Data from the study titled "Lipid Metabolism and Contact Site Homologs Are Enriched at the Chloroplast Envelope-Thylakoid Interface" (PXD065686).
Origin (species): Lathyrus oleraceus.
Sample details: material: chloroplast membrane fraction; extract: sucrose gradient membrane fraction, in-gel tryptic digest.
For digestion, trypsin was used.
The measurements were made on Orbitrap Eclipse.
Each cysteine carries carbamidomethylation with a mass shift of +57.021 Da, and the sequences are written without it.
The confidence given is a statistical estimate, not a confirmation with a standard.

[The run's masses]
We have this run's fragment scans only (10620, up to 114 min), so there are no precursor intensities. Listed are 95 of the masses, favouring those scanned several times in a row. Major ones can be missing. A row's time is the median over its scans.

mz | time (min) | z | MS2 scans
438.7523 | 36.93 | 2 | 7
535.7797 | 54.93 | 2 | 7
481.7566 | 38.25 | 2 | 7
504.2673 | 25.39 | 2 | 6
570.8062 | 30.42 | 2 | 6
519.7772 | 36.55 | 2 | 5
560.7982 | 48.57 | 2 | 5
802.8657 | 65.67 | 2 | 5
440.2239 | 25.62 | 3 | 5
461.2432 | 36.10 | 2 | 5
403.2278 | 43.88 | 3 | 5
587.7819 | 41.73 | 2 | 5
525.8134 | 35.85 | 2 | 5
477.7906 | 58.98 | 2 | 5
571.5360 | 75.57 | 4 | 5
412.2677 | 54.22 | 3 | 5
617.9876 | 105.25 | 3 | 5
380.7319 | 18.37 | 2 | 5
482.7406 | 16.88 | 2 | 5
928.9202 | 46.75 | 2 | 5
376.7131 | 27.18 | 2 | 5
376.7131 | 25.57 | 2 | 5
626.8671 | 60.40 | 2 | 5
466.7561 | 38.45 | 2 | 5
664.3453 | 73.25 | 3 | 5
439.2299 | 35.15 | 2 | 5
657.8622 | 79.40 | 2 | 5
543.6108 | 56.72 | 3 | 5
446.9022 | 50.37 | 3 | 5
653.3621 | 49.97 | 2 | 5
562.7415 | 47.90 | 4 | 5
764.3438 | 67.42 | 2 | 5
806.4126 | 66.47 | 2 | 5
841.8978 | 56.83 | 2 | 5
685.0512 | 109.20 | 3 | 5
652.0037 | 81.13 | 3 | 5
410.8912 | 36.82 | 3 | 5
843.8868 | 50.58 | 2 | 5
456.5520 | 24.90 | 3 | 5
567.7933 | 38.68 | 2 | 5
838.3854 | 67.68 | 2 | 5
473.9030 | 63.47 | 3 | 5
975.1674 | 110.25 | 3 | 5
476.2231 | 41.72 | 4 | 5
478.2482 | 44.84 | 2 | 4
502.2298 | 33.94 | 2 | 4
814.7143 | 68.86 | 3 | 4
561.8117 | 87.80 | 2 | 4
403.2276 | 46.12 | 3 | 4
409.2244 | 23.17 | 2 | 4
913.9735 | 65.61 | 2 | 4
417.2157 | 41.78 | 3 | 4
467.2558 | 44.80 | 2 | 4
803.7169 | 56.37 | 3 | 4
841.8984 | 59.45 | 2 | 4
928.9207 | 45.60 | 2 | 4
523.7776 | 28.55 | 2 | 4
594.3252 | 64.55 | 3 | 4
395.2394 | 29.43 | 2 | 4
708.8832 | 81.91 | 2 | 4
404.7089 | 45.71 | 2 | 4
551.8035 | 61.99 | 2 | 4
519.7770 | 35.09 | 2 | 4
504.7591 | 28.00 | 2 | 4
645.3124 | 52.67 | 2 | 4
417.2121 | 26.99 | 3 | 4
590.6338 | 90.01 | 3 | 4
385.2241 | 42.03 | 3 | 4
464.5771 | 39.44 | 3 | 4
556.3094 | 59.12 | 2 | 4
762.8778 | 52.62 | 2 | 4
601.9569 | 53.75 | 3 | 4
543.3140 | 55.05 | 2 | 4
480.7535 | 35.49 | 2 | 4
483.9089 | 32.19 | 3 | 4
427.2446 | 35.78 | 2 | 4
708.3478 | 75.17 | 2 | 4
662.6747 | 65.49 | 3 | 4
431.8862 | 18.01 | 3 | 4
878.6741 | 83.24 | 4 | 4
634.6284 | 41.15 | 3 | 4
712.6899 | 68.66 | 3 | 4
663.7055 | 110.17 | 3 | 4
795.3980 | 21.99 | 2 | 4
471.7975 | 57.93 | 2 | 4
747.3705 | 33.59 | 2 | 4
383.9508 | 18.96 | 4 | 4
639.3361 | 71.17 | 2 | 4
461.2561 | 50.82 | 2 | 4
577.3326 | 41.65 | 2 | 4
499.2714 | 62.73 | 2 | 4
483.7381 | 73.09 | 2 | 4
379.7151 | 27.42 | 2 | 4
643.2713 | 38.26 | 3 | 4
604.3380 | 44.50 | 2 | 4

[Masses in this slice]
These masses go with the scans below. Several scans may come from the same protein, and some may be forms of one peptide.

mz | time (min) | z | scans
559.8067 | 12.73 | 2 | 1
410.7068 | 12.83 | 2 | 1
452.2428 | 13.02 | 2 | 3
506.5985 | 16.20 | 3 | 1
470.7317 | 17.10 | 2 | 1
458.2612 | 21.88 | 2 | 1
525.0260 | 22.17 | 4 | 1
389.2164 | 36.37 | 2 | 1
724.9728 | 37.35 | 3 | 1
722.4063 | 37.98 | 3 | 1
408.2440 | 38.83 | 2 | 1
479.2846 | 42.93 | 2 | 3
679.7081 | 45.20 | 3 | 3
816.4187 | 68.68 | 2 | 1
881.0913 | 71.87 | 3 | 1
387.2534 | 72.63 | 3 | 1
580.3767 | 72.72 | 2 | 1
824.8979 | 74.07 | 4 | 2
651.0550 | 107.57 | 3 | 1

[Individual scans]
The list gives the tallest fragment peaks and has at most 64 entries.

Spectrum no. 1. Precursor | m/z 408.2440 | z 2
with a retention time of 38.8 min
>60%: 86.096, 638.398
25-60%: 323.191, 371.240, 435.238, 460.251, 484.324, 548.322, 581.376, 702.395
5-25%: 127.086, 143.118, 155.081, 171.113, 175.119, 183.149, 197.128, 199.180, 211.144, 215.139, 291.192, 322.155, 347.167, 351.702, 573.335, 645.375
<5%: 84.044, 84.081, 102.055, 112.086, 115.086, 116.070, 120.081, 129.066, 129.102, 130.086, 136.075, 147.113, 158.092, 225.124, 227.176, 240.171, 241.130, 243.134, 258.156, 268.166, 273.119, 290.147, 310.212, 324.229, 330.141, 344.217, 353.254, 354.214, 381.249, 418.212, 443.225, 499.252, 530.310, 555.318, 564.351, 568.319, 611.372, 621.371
Peak assignments:
86.096,imm L/I
638.398,y6-64
323.191,y5^2
435.238,y3
548.322,y4
702.395,y6
484.324,y4-64
581.376,y5-64
371.240,y3-64
183.149,int. PL-28
175.119,y1
291.192,y5-64^2
127.086,int. GP-28
645.375,y5
211.144,int. PL
322.155,y2
155.081,int. GP
171.113,b2
143.118,a2
199.180,int. LL-28
351.702,y6^2
268.166,b3
258.156,y2-64
158.092,y1-17
353.254,a4
240.171,a3
227.176,int. LL
381.249,b4
324.229,int. PLL
112.086,imm R-17
530.310,y4-18
418.212,y3-17
Proposed sequence: IGPLLM[+15.9949]R, 0.99
Source protein: Uroporphyrin-III C-methyltransferase (KIW84_071672, A0A9D4VL64)

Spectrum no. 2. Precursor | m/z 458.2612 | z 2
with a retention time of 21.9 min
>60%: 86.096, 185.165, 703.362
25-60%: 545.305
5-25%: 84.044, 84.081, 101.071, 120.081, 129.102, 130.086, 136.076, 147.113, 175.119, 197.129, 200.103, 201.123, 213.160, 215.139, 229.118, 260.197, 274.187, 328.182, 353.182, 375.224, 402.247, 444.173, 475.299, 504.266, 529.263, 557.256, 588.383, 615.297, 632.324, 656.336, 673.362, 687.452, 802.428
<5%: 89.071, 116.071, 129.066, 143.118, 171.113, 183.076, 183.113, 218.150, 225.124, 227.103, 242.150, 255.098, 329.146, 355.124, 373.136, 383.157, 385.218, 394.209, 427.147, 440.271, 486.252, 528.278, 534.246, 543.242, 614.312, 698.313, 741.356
Peak assignments:
703.362,y6
185.165,a2
86.096,imm L/I
260.197,y2
444.173,int. AQED
802.428,y7
129.102,y1-18
213.160,b2
84.044,imm E-18
147.113,y1
504.266,y4
200.103,int. AQ
201.123,int. DI-28
84.081,imm K-17
375.224,y3
101.071,imm Q
130.086,y1-17
632.324,y5
229.118,int. DI
615.297,y5-17
329.146,int. AQE
373.136,int. QED
614.312,y5-18
143.118,int. VA-28
486.252,y4-18
355.124,int. QED-18
171.113,int. VA
Proposed sequence: LVAQEDIK, 0.99
Source protein: K(+) efflux antiporter 2 (KIW84_045189, A0A9D4XHX9)

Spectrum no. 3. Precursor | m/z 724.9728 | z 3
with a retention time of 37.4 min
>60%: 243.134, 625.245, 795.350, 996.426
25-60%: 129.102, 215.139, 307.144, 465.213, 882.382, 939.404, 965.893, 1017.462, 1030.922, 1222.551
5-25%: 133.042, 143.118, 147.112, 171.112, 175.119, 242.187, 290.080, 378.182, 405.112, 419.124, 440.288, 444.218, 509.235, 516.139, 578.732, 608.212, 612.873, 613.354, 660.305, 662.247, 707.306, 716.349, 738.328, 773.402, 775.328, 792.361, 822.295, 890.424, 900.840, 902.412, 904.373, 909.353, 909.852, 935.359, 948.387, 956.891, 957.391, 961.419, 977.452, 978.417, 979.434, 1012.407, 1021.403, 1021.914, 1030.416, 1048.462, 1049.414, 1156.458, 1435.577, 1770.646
Peak assignments:
625.245,y5
996.426,y10
243.134,b2
795.350,y7
215.139,a2
307.144,y2
882.382,y8
965.893,y17^2
465.213,y4
129.102,y1-18
939.404,y9
1017.462,b8
1030.922,y18^2 13C
133.042,imm C(cam)
738.328,y6
378.182,y3
1156.458,y11
909.852,y16^2 13C
957.391,y17-18^2 13C
1030.416,y18^2
978.417,y10-18
147.112,y1
143.118,int. GI-28
242.187,int. LK
956.891,y17-18^2
1021.403,y18-18^2
909.353,y16^2
578.732,y11^2
1435.577,b13
900.840,y16-17^2
608.212,y5-17
613.354,b5
290.080,int. EC
419.124,int. ECE
509.235,b8^2
405.112,int. CED
171.112,int. GI
Proposed sequence: IELKECEDCGGSGICSACK, 0.99
Source protein: DUF7895 domain-containing protein (KIW84_074641, A0A9D4VS05)

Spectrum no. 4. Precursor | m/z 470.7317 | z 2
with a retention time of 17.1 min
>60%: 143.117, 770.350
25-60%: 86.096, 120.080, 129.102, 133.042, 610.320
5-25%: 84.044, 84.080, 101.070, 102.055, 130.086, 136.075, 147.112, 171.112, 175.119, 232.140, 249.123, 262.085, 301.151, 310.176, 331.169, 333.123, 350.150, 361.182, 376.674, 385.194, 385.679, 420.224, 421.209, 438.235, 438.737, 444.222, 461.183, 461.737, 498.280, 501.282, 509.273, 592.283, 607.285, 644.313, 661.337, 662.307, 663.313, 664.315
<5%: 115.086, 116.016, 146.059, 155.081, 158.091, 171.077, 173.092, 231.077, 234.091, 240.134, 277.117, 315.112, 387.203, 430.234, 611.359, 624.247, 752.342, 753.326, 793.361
Peak assignments:
143.117,a2
770.350,y6
86.096,imm L/I
610.320,y5
133.042,imm C(cam)
129.102,y1-18
509.273,y4
310.176,y2
84.080,imm K-17
147.112,y1
136.075,imm Y
385.679,y6^2
461.183,int. CTAQ
171.112,b2
84.044,imm Q-17
421.209,y3-17
130.086,y1-17
376.674,y6-18^2
262.085,int. CT
438.235,y3
333.123,int. CTA
301.151,int. TAQ
101.070,imm Q
420.224,y3-18
315.112,int. CTA-18
173.092,int. TA
753.326,y6-17
234.091,int. CT-28
752.342,y6-18
155.081,int. TA-18
Proposed sequence: GLCTAQYK, 0.99
Source protein: Outer envelope pore protein 37, chloroplastic (OEP37, Q4LDF9)

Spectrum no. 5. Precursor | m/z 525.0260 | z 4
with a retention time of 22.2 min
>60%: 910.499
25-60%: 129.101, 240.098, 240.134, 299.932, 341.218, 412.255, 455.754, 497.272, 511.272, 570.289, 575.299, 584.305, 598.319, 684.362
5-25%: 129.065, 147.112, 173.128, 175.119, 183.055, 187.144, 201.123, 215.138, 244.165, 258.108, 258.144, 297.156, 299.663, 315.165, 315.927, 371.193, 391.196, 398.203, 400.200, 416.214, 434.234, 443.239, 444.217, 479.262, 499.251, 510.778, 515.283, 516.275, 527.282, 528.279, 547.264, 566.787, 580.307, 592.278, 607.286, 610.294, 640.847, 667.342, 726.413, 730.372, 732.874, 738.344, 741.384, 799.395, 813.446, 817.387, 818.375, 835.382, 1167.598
Peak assignments:
910.499,y9
412.255,y4
455.754,y9^2
341.218,y3
584.305,y11^2
129.101,y1-18
575.299,y11-18^2
684.362,y13^2
511.272,y10-17^2
240.098,int. EQ-18
570.289,int. PSKADA
598.319,y6
240.134,b2-18
497.272,b5-18
244.165,y2
510.778,y10-18^2
173.128,int. TV-28
741.384,y14^2
640.847,y12^2
398.203,b4-18
258.108,int. EQ
499.251,int. PSKAD
515.283,b5
299.663,y6^2
400.200,b8-18^2
371.193,int. IEQ
528.279,y15^3
258.144,b2
580.307,y6-18
297.156,b3-18
799.395,b8-18
147.112,y1
730.372,b7
732.874,y14-17^2
813.446,y8
315.165,b3
201.123,int. TV
527.282,y5
416.214,b4
726.413,y7
1167.598,y11
Proposed sequence: EKGTVTNSIEQPSKADAPPK, 0.99
Source protein: Transmembrane protein (KIW84_042992, A0A9D4XG29)

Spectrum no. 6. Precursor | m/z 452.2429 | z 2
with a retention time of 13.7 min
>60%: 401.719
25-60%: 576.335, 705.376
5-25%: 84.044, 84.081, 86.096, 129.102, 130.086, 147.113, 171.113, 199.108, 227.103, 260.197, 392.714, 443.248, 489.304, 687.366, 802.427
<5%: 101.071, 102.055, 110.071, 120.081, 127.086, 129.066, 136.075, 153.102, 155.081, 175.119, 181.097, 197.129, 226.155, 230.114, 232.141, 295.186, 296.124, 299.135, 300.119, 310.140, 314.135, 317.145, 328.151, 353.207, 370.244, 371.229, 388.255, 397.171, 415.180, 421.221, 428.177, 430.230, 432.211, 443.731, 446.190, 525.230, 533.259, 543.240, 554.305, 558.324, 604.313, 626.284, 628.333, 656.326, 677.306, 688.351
Peak assignments:
401.719,y7^2
705.376,y6
576.335,y5
199.108,b2
171.113,a2
147.113,y1
129.102,y1-18
84.081,imm K-17
802.427,y7
227.103,int. PE
130.086,y1-17
84.044,imm E-18
392.714,y7-18^2
86.096,imm L/I
687.366,y6-18
260.197,y2
489.304,y4
543.240,int. PESTQ
101.071,imm Q
388.255,y3
371.229,y3-17
314.135,int. PES
102.055,imm E
430.230,int. STQL
230.114,int. TQ
181.097,b2-18
443.731,prec-17^2
317.145,int. STQ
299.135,int. STQ-18
328.151,b3
397.171,b4-18
446.190,int. ESTQ
656.326,int. PESTQL
688.351,y6-17
310.140,b3-18
626.284,b6-18
370.244,y3-18
558.324,y5-18
296.124,int. PES-18
415.180,b4
Proposed sequence: TPESTQLK, 0.99
Source protein: DUF7895 domain-containing protein (KIW84_074641, A0A9D4VS05)

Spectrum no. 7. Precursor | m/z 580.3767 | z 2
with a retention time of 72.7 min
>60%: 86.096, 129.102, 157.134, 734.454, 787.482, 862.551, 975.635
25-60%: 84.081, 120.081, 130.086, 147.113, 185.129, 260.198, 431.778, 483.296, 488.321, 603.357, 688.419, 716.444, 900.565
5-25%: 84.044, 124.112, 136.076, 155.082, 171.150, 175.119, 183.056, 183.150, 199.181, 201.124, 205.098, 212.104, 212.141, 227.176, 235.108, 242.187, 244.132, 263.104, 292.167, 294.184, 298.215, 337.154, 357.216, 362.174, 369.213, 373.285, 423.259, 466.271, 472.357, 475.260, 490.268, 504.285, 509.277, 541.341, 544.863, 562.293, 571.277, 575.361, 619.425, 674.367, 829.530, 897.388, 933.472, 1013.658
Peak assignments:
157.134,a2
129.102,y1-18
862.551,y7
975.635,y8
734.454,y6
86.096,imm L/I
787.482,b7
147.113,y1
488.321,y8^2
260.198,y2
716.444,y6-18
120.081,imm F
900.565,b8
130.086,y1-17
185.129,b2
431.778,y7^2
84.081,imm K-17
362.174,int. DFV
242.187,y2-18
619.425,y5
475.260,int. DFVI
541.341,b5
490.268,int. KDFV
544.863,y9^2
373.285,y3
199.181,int. II-28
263.104,int. DF
357.216,int. IKD
298.215,b3
244.132,int. KD
227.176,int. II
1013.658,b9
504.285,int. IKDF
472.357,y4
Proposed sequence: AIIKDFVILK, 0.99
Source protein: PGR5-like protein 1A (KIW84_042086, A0A9D4XBN5)

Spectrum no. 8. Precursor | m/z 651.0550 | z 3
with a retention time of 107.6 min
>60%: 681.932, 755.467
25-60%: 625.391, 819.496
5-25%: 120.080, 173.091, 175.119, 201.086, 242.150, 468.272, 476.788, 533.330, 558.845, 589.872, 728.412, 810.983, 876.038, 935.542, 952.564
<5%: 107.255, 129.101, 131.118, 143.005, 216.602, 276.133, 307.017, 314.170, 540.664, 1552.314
Peak assignments:
755.467,y13^2
681.932,y12^2
625.391,y11^2
819.496,y14^2
876.038,y15^2
589.872,y10^2
201.086,b2
810.983,y14-17^2
533.330,y9^2
476.788,y8^2
935.542,y8-17
242.150,int. LQ
173.091,a2
120.080,imm F
175.119,y1
468.272,y8-17^2
952.564,y8
314.170,b3
276.133,int. QF
Proposed sequence: AELQFLALLPTLRPNVR, 0.99
Source protein: NAD(P)H-quinone oxidoreductase subunit N, chloroplastic (KIW84_054178, A0A9D4WTQ9)

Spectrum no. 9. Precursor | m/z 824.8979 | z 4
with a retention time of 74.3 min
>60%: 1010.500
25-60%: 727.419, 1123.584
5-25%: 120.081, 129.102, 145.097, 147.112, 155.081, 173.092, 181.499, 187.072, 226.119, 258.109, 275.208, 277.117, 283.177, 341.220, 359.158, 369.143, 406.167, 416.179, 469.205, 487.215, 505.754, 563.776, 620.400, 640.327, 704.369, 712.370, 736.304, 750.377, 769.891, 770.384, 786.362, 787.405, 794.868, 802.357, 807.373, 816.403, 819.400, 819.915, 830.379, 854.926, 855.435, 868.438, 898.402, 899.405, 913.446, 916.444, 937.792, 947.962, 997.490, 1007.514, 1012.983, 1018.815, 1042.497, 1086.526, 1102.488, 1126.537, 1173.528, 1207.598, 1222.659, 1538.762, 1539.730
Peak assignments:
1010.500,y8
1123.584,y9
947.962,y17^2
120.081,imm F
226.119,b3-18
505.754,y8^2
487.215,b5
1222.659,y10
145.097,a2
155.081,b2-18
129.102,y1-18
283.177,int. PGK
359.158,b4
1126.537,b11
275.208,y2
173.092,b2
416.179,int. TADQ
258.109,int. GEA
1538.762,y13
819.400,y14^2
868.438,b9
997.490,b10
750.377,y6
640.327,int. PGKVEE
854.926,y15^2
469.205,b5-18
794.868,b15^2
712.370,y12^2
769.891,y13^2
187.072,int. AD
913.446,y7
563.776,b11^2
277.117,int. EF
147.112,y1
830.379,b16^2
Proposed sequence: ATADQPGKVEEFEGEAVDSNVLPYCSIDKK, 0.99
Source protein: PGR5-like protein 1A (KIW84_042086, A0A9D4XBN5)

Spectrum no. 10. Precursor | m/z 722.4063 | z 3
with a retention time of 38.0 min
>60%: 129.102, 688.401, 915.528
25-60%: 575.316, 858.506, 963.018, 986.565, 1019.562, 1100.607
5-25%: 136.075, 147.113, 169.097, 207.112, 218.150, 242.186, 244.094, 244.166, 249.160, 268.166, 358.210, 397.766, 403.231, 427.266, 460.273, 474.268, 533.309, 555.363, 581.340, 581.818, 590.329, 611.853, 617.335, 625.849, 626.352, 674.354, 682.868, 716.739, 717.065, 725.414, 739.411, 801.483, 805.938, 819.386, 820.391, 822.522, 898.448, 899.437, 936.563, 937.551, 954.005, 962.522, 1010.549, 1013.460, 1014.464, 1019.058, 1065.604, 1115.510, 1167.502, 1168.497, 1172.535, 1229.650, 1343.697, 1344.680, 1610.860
Peak assignments:
915.528,y10
688.401,y7
129.102,y1-18
575.316,y6
986.565,y11
858.506,y9
963.018,y21^2 13C
1100.607,y12
1019.562,y22^2 13C
403.231,y4
962.522,y21^2
474.268,y5
682.868,b15^2
590.329,b12^2
822.522,b9
555.363,b6
739.411,b16^2
716.739,prec-17^3
533.309,b11^2
1019.058,y22^2
801.483,y8
617.335,b13-17^2
626.352,b13^2 13C
674.354,b15-17^2
625.849,b13^2
427.266,b5
581.818,b12-17^2
218.150,y2
1065.604,b11
244.094,int. NE
1610.860,y17
169.097,int. PA
460.273,b10-17^2
936.563,b10
1343.697,y14
1010.549,y22-17^2
1229.650,y13
147.113,y1
242.186,b2
954.005,y21-17^2
805.938,y17^2
268.166,int. PAV
Proposed sequence: KLGGAKPAVNENAGGIITAGQAK, 0.99
Source protein: Inner membrane protein PPF-1, chloroplastic (PPF-1, Q9FY06)

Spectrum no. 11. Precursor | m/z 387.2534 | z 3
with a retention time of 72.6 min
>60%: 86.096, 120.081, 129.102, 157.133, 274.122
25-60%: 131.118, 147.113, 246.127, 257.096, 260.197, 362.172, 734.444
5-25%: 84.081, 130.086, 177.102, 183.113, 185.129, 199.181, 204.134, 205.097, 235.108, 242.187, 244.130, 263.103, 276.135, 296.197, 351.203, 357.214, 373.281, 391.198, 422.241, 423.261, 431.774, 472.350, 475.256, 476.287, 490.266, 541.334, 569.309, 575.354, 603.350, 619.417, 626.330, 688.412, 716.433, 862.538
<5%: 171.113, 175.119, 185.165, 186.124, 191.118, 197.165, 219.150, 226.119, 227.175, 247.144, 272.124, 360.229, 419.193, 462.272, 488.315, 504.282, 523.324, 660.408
The same neutral mass as scan 7, at another charge and at about the same time. The peaks in common include scan 7's y2, y3, y4, y5, y6, y7, y7^2 and y8^2.
Peak assignments:
120.081,imm F
129.102,y1-18
86.096,imm L/I
157.133,a2
147.113,y1
734.444,y6
260.197,y2
362.172,int. DFV
84.081,imm K-17
130.086,y1-17
373.281,y3
862.538,y7
199.181,int. II-28
263.103,int. DF
475.256,int. DFVI
242.187,y2-18
431.774,y7^2
235.108,int. DF-28
716.433,y6-18
357.214,int. IKD
619.417,y5
541.334,b5
423.261,y7-17^2
490.266,int. KDFV
185.129,b2
244.130,int. KD
472.350,y4
391.198,int. KDF
227.175,int. II
504.282,int. IKDF
247.144,int. FV
360.229,int. FVI
523.324,b5-18
219.150,int. FV-28
488.315,y8^2
Proposed sequence: AIIKDFVILK, 0.99
Source protein: PGR5-like protein 1A (KIW84_042086, A0A9D4XBN5)
Probably co-isolated: FGFAFGK, charge 2, m/z 387.20; its peaks: y2 204.134, b2 205.097, y3 351.203, y4 422.241, y5 569.309, y6 626.330

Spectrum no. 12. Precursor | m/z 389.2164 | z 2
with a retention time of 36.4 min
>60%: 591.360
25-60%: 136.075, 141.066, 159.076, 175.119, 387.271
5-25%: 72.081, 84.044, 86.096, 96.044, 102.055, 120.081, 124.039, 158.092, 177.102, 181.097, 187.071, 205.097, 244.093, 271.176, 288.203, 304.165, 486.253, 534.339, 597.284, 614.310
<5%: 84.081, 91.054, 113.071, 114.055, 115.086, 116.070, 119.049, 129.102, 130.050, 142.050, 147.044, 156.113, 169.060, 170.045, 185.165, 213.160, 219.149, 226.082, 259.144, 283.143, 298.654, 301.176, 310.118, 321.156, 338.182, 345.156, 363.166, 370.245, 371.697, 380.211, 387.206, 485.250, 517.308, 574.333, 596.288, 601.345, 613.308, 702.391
Peak assignments:
591.360,y5
159.076,a2
175.119,y1
387.271,y3
288.203,y2
120.081,imm F
187.071,b2
84.044,imm E-18
177.102,int. GF-28
534.339,y4
271.176,y2-17
102.055,imm E
304.165,int. GFV
158.092,y1-17
86.096,imm L/I
72.081,imm V
205.097,int. GF
244.093,b3
380.211,prec-18^2
370.245,y3-17
185.165,int. VL-28
574.333,y5-17
213.160,int. VL
702.391,y6-18
517.308,y4-17
169.060,b2-18
226.082,b3-18
Proposed sequence: GEGFVLR, 0.99
Source protein: DUF7895 domain-containing protein (KIW84_074641, A0A9D4VS05)

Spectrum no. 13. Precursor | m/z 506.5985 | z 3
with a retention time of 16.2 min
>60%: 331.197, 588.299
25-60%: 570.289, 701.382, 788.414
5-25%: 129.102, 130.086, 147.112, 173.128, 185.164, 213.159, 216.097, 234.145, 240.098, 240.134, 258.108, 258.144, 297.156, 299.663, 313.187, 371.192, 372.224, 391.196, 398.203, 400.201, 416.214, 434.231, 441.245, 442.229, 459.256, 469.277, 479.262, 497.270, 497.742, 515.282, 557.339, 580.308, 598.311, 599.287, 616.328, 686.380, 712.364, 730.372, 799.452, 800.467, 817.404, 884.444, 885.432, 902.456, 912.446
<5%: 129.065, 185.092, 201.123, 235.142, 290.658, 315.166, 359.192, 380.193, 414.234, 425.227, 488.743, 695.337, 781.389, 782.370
Compared with scan 5, this peptide measures about 579.30 Da lighter. Shared peaks include scan 5's b2, b3, b4, b5, b7 and y1. Moved by the same mass: that scan's y8 to 234.145 (y2 here), y9 to 331.197 (y3 here), y11 to 588.299 (y5 here).
Peak assignments:
331.197,y3
588.299,y5
701.382,y6
788.414,y7
570.289,y5-18
129.102,y1-18
442.229,y4-17
240.134,b2-18
497.270,b5-18
817.404,b8
902.456,y8
173.128,int. TV-28
147.112,y1
234.145,y2
398.203,b4-18
459.256,y4
730.372,b7
441.245,y4-18
515.282,b5
712.364,b7-18
313.187,y3-18
240.098,int. EQ-18
371.192,int. IEQ
400.201,b8-18^2
299.663,b6-18^2
258.108,int. EQ
884.444,y8-18
416.214,b4
885.432,y8-17
130.086,y1-17
216.097,int. TN
258.144,b2
297.156,b3-18
616.328,b6
359.192,int. GTVT
201.123,int. TV
315.166,b3
185.092,int. PS
Proposed sequence: EKGTVTNSIEQPSK, 0.99
Source protein: Transmembrane protein (KIW84_042992, A0A9D4XG29)

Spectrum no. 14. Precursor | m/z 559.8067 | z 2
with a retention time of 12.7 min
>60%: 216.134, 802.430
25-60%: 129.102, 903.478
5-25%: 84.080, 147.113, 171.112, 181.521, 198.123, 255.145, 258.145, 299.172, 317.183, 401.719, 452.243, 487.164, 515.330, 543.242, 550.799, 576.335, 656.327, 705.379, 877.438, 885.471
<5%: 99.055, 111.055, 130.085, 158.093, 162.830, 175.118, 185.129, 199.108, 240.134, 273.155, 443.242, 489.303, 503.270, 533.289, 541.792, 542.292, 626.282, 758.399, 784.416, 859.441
Against scan 6, this peptide measures about 215.13 Da heavier. Shared peaks include that scan's y1, y4, y5, y6, y7 and y7^2.
Peak assignments:
802.430,y7
216.134,b2
129.102,y1-18
903.478,y8
317.183,b3
550.799,prec-18^2
401.719,y7^2
885.471,y8-18
576.335,y5
299.172,b3-18
84.080,imm K-17
656.327,int. PESTQL
705.379,y6
452.243,y8^2
543.242,int. PESTQ
198.123,b2-18
147.113,y1
130.085,y1-17
199.108,b2-17
443.242,y8-18^2
489.303,y4
784.416,y7-18
Proposed sequence: SKTPESTQLK, 0.99
Source protein: DUF7895 domain-containing protein (KIW84_074641, A0A9D4VS05)

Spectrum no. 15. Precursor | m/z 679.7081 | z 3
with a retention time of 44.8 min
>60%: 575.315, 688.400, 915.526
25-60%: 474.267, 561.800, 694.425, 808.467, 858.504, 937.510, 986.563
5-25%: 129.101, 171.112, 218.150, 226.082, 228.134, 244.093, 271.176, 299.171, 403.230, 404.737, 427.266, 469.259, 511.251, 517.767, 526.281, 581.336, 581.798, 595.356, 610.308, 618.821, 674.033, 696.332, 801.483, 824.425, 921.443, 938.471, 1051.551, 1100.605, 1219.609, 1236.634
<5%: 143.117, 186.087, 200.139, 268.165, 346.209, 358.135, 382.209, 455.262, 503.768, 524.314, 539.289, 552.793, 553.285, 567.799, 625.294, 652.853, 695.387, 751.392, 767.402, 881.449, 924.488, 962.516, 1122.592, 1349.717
Compared with scan 10, this peptide measures about 128.09 Da lighter. Shared peaks include scan 10's y6, y7, y8, y9, y10, y11, y12 and y21^2. Shifted by that mass: that scan's b5 to 299.171 (b4 here), b6 to 427.266 (b5 here), b9 to 694.425 (b8 here), b10 to 808.467 (b9 here), b11 to 937.510 (b10 here).
Peak assignments:
688.400,y7
915.526,y10
575.315,y6
694.425,b8
858.504,y9
986.563,y11
808.467,b9
937.510,b10
474.267,y5
561.800,b12^2
403.230,y4
129.101,y1-18
1219.609,b14-17
1236.634,b14
801.483,y8
526.281,b11^2
469.259,b10^2
1100.605,y12
1051.551,b11
595.356,b7
299.171,b4
610.308,b14-17^2
674.033,prec-17^3
271.176,a4
404.737,b9^2
244.093,int. NE
517.767,b11-17^2
618.821,b14^2
427.266,b5
218.150,y2
226.082,int. NE-18
511.251,int. PAVNE
581.798,b13-17^2
228.134,b3
171.112,b2
382.209,int. PAVN
268.165,int. PAV
143.117,a2
200.139,a3
186.087,int. NA
1349.717,b15
1122.592,b12
358.135,int. NEN
625.294,int. PAVNEN
553.285,b12-17^2
962.516,y21^2
346.209,y3
524.314,b6
552.793,b12-18^2
Proposed sequence: LGGAKPAVNENAGGIITAGQAK, 0.99
Source protein: Inner membrane protein PPF-1, chloroplastic (PPF-1, Q9FY06)

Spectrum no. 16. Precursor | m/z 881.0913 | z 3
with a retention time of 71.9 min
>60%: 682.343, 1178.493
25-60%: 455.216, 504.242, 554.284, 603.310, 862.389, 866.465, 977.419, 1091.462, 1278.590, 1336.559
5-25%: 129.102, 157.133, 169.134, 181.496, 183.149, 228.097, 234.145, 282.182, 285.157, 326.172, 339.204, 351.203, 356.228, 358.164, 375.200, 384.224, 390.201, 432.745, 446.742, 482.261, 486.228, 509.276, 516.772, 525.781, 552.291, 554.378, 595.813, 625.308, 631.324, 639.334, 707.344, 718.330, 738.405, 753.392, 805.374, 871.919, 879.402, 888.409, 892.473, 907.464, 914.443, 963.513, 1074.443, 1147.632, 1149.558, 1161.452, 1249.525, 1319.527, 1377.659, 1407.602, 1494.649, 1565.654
Peak assignments:
682.343,int. PVEEVQ
1178.493,y11
862.389,y8
1336.559,y13
1091.462,y10
977.419,y9
455.216,int. PVEE
504.242,y4
866.465,b8
554.284,int. PVEEV
603.310,y5
326.172,int. PVE
1249.525,y12
375.200,y3
888.409,y18^2
738.405,b7
879.402,y18-18^2
963.513,b9
486.228,y4-18
1494.649,y15
157.133,a2
639.334,b6
1319.527,y13-17
129.102,y1-18
282.182,b3
1147.632,b11
805.374,y7
1565.654,y16
1161.452,y11-17
1407.602,y14
1074.443,y10-17
339.204,int. QPL
718.330,y6
Proposed sequence: ALPVEEVQPLASASASNDGSDVENNK, 0.99
Source protein: Inner membrane protein PPF-1, chloroplastic (PPF-1, Q9FY06)

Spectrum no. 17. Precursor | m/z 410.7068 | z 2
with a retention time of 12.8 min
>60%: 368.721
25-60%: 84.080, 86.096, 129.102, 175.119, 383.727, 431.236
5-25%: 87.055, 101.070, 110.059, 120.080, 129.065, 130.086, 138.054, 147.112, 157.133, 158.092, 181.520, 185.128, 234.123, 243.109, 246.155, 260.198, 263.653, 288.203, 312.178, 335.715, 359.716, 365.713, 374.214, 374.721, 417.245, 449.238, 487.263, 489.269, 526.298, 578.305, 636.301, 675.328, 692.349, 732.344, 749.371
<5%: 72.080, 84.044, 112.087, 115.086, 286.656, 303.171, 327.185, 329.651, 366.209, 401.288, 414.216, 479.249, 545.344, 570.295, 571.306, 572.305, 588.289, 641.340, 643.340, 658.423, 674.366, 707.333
Peak assignments:
431.236,y4
175.119,y1
578.305,y5
87.055,imm N
120.080,imm F
732.344,y7-17
243.109,b3
374.214,y3
158.092,y1-17
692.349,y6
246.155,y2
101.070,a2
129.065,b2
749.371,y7
675.328,y6-17
112.087,imm R-17
84.044,imm Q-17
Proposed sequence: AGNFGQAR, 0.99
Source protein: Chlorophyll a-b binding protein, chloroplastic (KIW84_020096, A0A9D4Y8R9)

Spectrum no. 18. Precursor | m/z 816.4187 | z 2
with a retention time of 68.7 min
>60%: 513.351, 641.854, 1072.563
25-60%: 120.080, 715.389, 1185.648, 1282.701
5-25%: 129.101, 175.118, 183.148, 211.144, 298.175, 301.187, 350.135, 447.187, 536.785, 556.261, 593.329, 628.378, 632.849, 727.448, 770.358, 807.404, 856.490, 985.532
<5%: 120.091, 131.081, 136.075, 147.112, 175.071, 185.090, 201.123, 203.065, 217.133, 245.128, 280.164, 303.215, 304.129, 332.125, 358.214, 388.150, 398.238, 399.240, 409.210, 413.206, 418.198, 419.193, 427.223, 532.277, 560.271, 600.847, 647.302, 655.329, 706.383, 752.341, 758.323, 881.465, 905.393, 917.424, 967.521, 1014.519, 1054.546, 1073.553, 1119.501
Peak assignments:
641.854,y11^2
513.351,y4
1072.563,y9
715.389,y12^2
1282.701,y11
120.080,imm F
1185.648,y10
985.532,y8
856.490,y7
183.148,int. PL-28
447.187,b4
727.448,y6
628.378,y5
632.849,y11-18^2
175.118,y1
536.785,y9^2
350.135,b3
298.175,int. PLS
211.144,int. PL
556.261,int. PLSEE
593.329,y10^2
203.065,b2
560.271,b5
245.128,int. FP
303.215,y2
647.302,b6
655.329,int. PLSEEV
280.164,int. PLS-18
905.393,b8
967.521,y8-18
358.214,int. FPL
1054.546,y9-18
706.383,y12-18^2
217.133,int. FP-28
332.125,b3-18
532.277,a5
175.071,a2
419.193,a4
201.123,int. LS
Proposed sequence: SDFPLSEEVDPIKR, 0.99
Source protein: Uncharacterized protein (KIW84_031725, A0A9D4XRE4)

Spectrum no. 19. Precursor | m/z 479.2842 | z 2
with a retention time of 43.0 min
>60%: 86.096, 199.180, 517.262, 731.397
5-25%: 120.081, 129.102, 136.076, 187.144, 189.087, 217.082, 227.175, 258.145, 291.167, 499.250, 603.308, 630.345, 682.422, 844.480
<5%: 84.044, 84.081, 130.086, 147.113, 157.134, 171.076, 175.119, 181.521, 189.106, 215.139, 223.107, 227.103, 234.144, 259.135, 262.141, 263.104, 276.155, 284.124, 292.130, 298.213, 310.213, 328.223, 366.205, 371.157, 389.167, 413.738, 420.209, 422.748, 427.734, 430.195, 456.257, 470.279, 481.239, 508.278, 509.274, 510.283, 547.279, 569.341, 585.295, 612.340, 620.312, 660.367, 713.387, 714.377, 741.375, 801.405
Peak assignments:
731.397,y7
199.180,a2
517.262,y5
86.096,imm L/I
129.102,y1-18
227.175,b2
844.480,y8
630.345,y6
291.167,y3
499.250,y5-18
187.144,int. IT-28
328.223,b3
422.748,y8^2
84.081,imm K-17
147.113,y1
713.387,y7-18
371.157,int. PEGS
310.213,b3-18
470.279,prec-18^2
215.139,int. IT
284.124,int. PEG
413.738,y8-18^2
130.086,y1-17
227.103,int. PE
366.205,y7^2
84.044,imm E-18
420.209,y4
234.144,y2
259.135,y5^2
612.340,y6-18
Proposed sequence: LITLPEGSK, 0.99
Source protein: PGR5-like protein 1A (KIW84_042086, A0A9D4XBN5)

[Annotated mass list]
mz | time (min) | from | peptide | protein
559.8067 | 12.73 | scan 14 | SKTPESTQLK | DUF7895 domain-containing protein (A0A9D4VS05)
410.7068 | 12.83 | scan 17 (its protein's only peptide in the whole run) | AGNFGQAR | Chlorophyll a-b binding protein, chloroplastic (A0A9D4Y8R9) (rests on one peptide)
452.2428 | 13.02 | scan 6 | TPESTQLK | DUF7895 domain-containing protein (A0A9D4VS05)
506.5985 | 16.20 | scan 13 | EKGTVTNSIEQPSK | Transmembrane protein (A0A9D4XG29)
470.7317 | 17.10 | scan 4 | GLCTAQYK | OEP37
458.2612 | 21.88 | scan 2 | LVAQEDIK | K(+) efflux antiporter 2 (A0A9D4XHX9)
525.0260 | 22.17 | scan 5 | EKGTVTNSIEQPSKADAPPK | Transmembrane protein (A0A9D4XG29)
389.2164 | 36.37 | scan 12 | GEGFVLR | DUF7895 domain-containing protein (A0A9D4VS05)
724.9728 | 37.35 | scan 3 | IELKECEDCGGSGICSACK | DUF7895 domain-containing protein (A0A9D4VS05)
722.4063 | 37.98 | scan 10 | KLGGAKPAVNENAGGIITAGQAK | PPF-1
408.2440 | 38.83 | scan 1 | IGPLLM[+15.9949]R | Uroporphyrin-III C-methyltransferase (A0A9D4VL64)
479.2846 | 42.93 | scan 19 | LITLPEGSK | PGR5-like protein 1A (A0A9D4XBN5)
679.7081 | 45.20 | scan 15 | LGGAKPAVNENAGGIITAGQAK | PPF-1
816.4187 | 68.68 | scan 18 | SDFPLSEEVDPIKR | Uncharacterized protein (A0A9D4XRE4)
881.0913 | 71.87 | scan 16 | ALPVEEVQPLASASASNDGSDVENNK | PPF-1
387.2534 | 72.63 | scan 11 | AIIKDFVILK | PGR5-like protein 1A (A0A9D4XBN5)
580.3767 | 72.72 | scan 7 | AIIKDFVILK | PGR5-like protein 1A (A0A9D4XBN5)
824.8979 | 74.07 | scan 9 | ATADQPGKVEEFEGEAVDSNVLPYCSIDKK | PGR5-like protein 1A (A0A9D4XBN5)
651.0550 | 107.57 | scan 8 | AELQFLALLPTLRPNVR | NAD(P)H-quinone oxidoreductase subunit N, chloroplastic (A0A9D4WTQ9)

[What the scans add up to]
- Scans 3, 6, 12 and 14: 4 peptides of DUF7895 domain-containing protein (KIW84_074641, A0A9D4VS05). These scans cover residues 61-96 of its 147 residues.
- Scans 5 and 13: 2 peptides of Transmembrane protein (KIW84_042992, A0A9D4XG29). These scans cover residues 97-116 of its 184 residues.
- Scans 7, 9, 11 and 19: 3 peptides of PGR5-like protein 1A (KIW84_042086, A0A9D4XBN5). These scans cover residues 91-120, 293-302 and 348-356 of its 356 residues.
- Scans 10, 15 and 16: 3 peptides of Inner membrane protein PPF-1, chloroplastic (PPF-1, Q9FY06). These scans cover residues 332-354 and 382-407 of its 442 residues.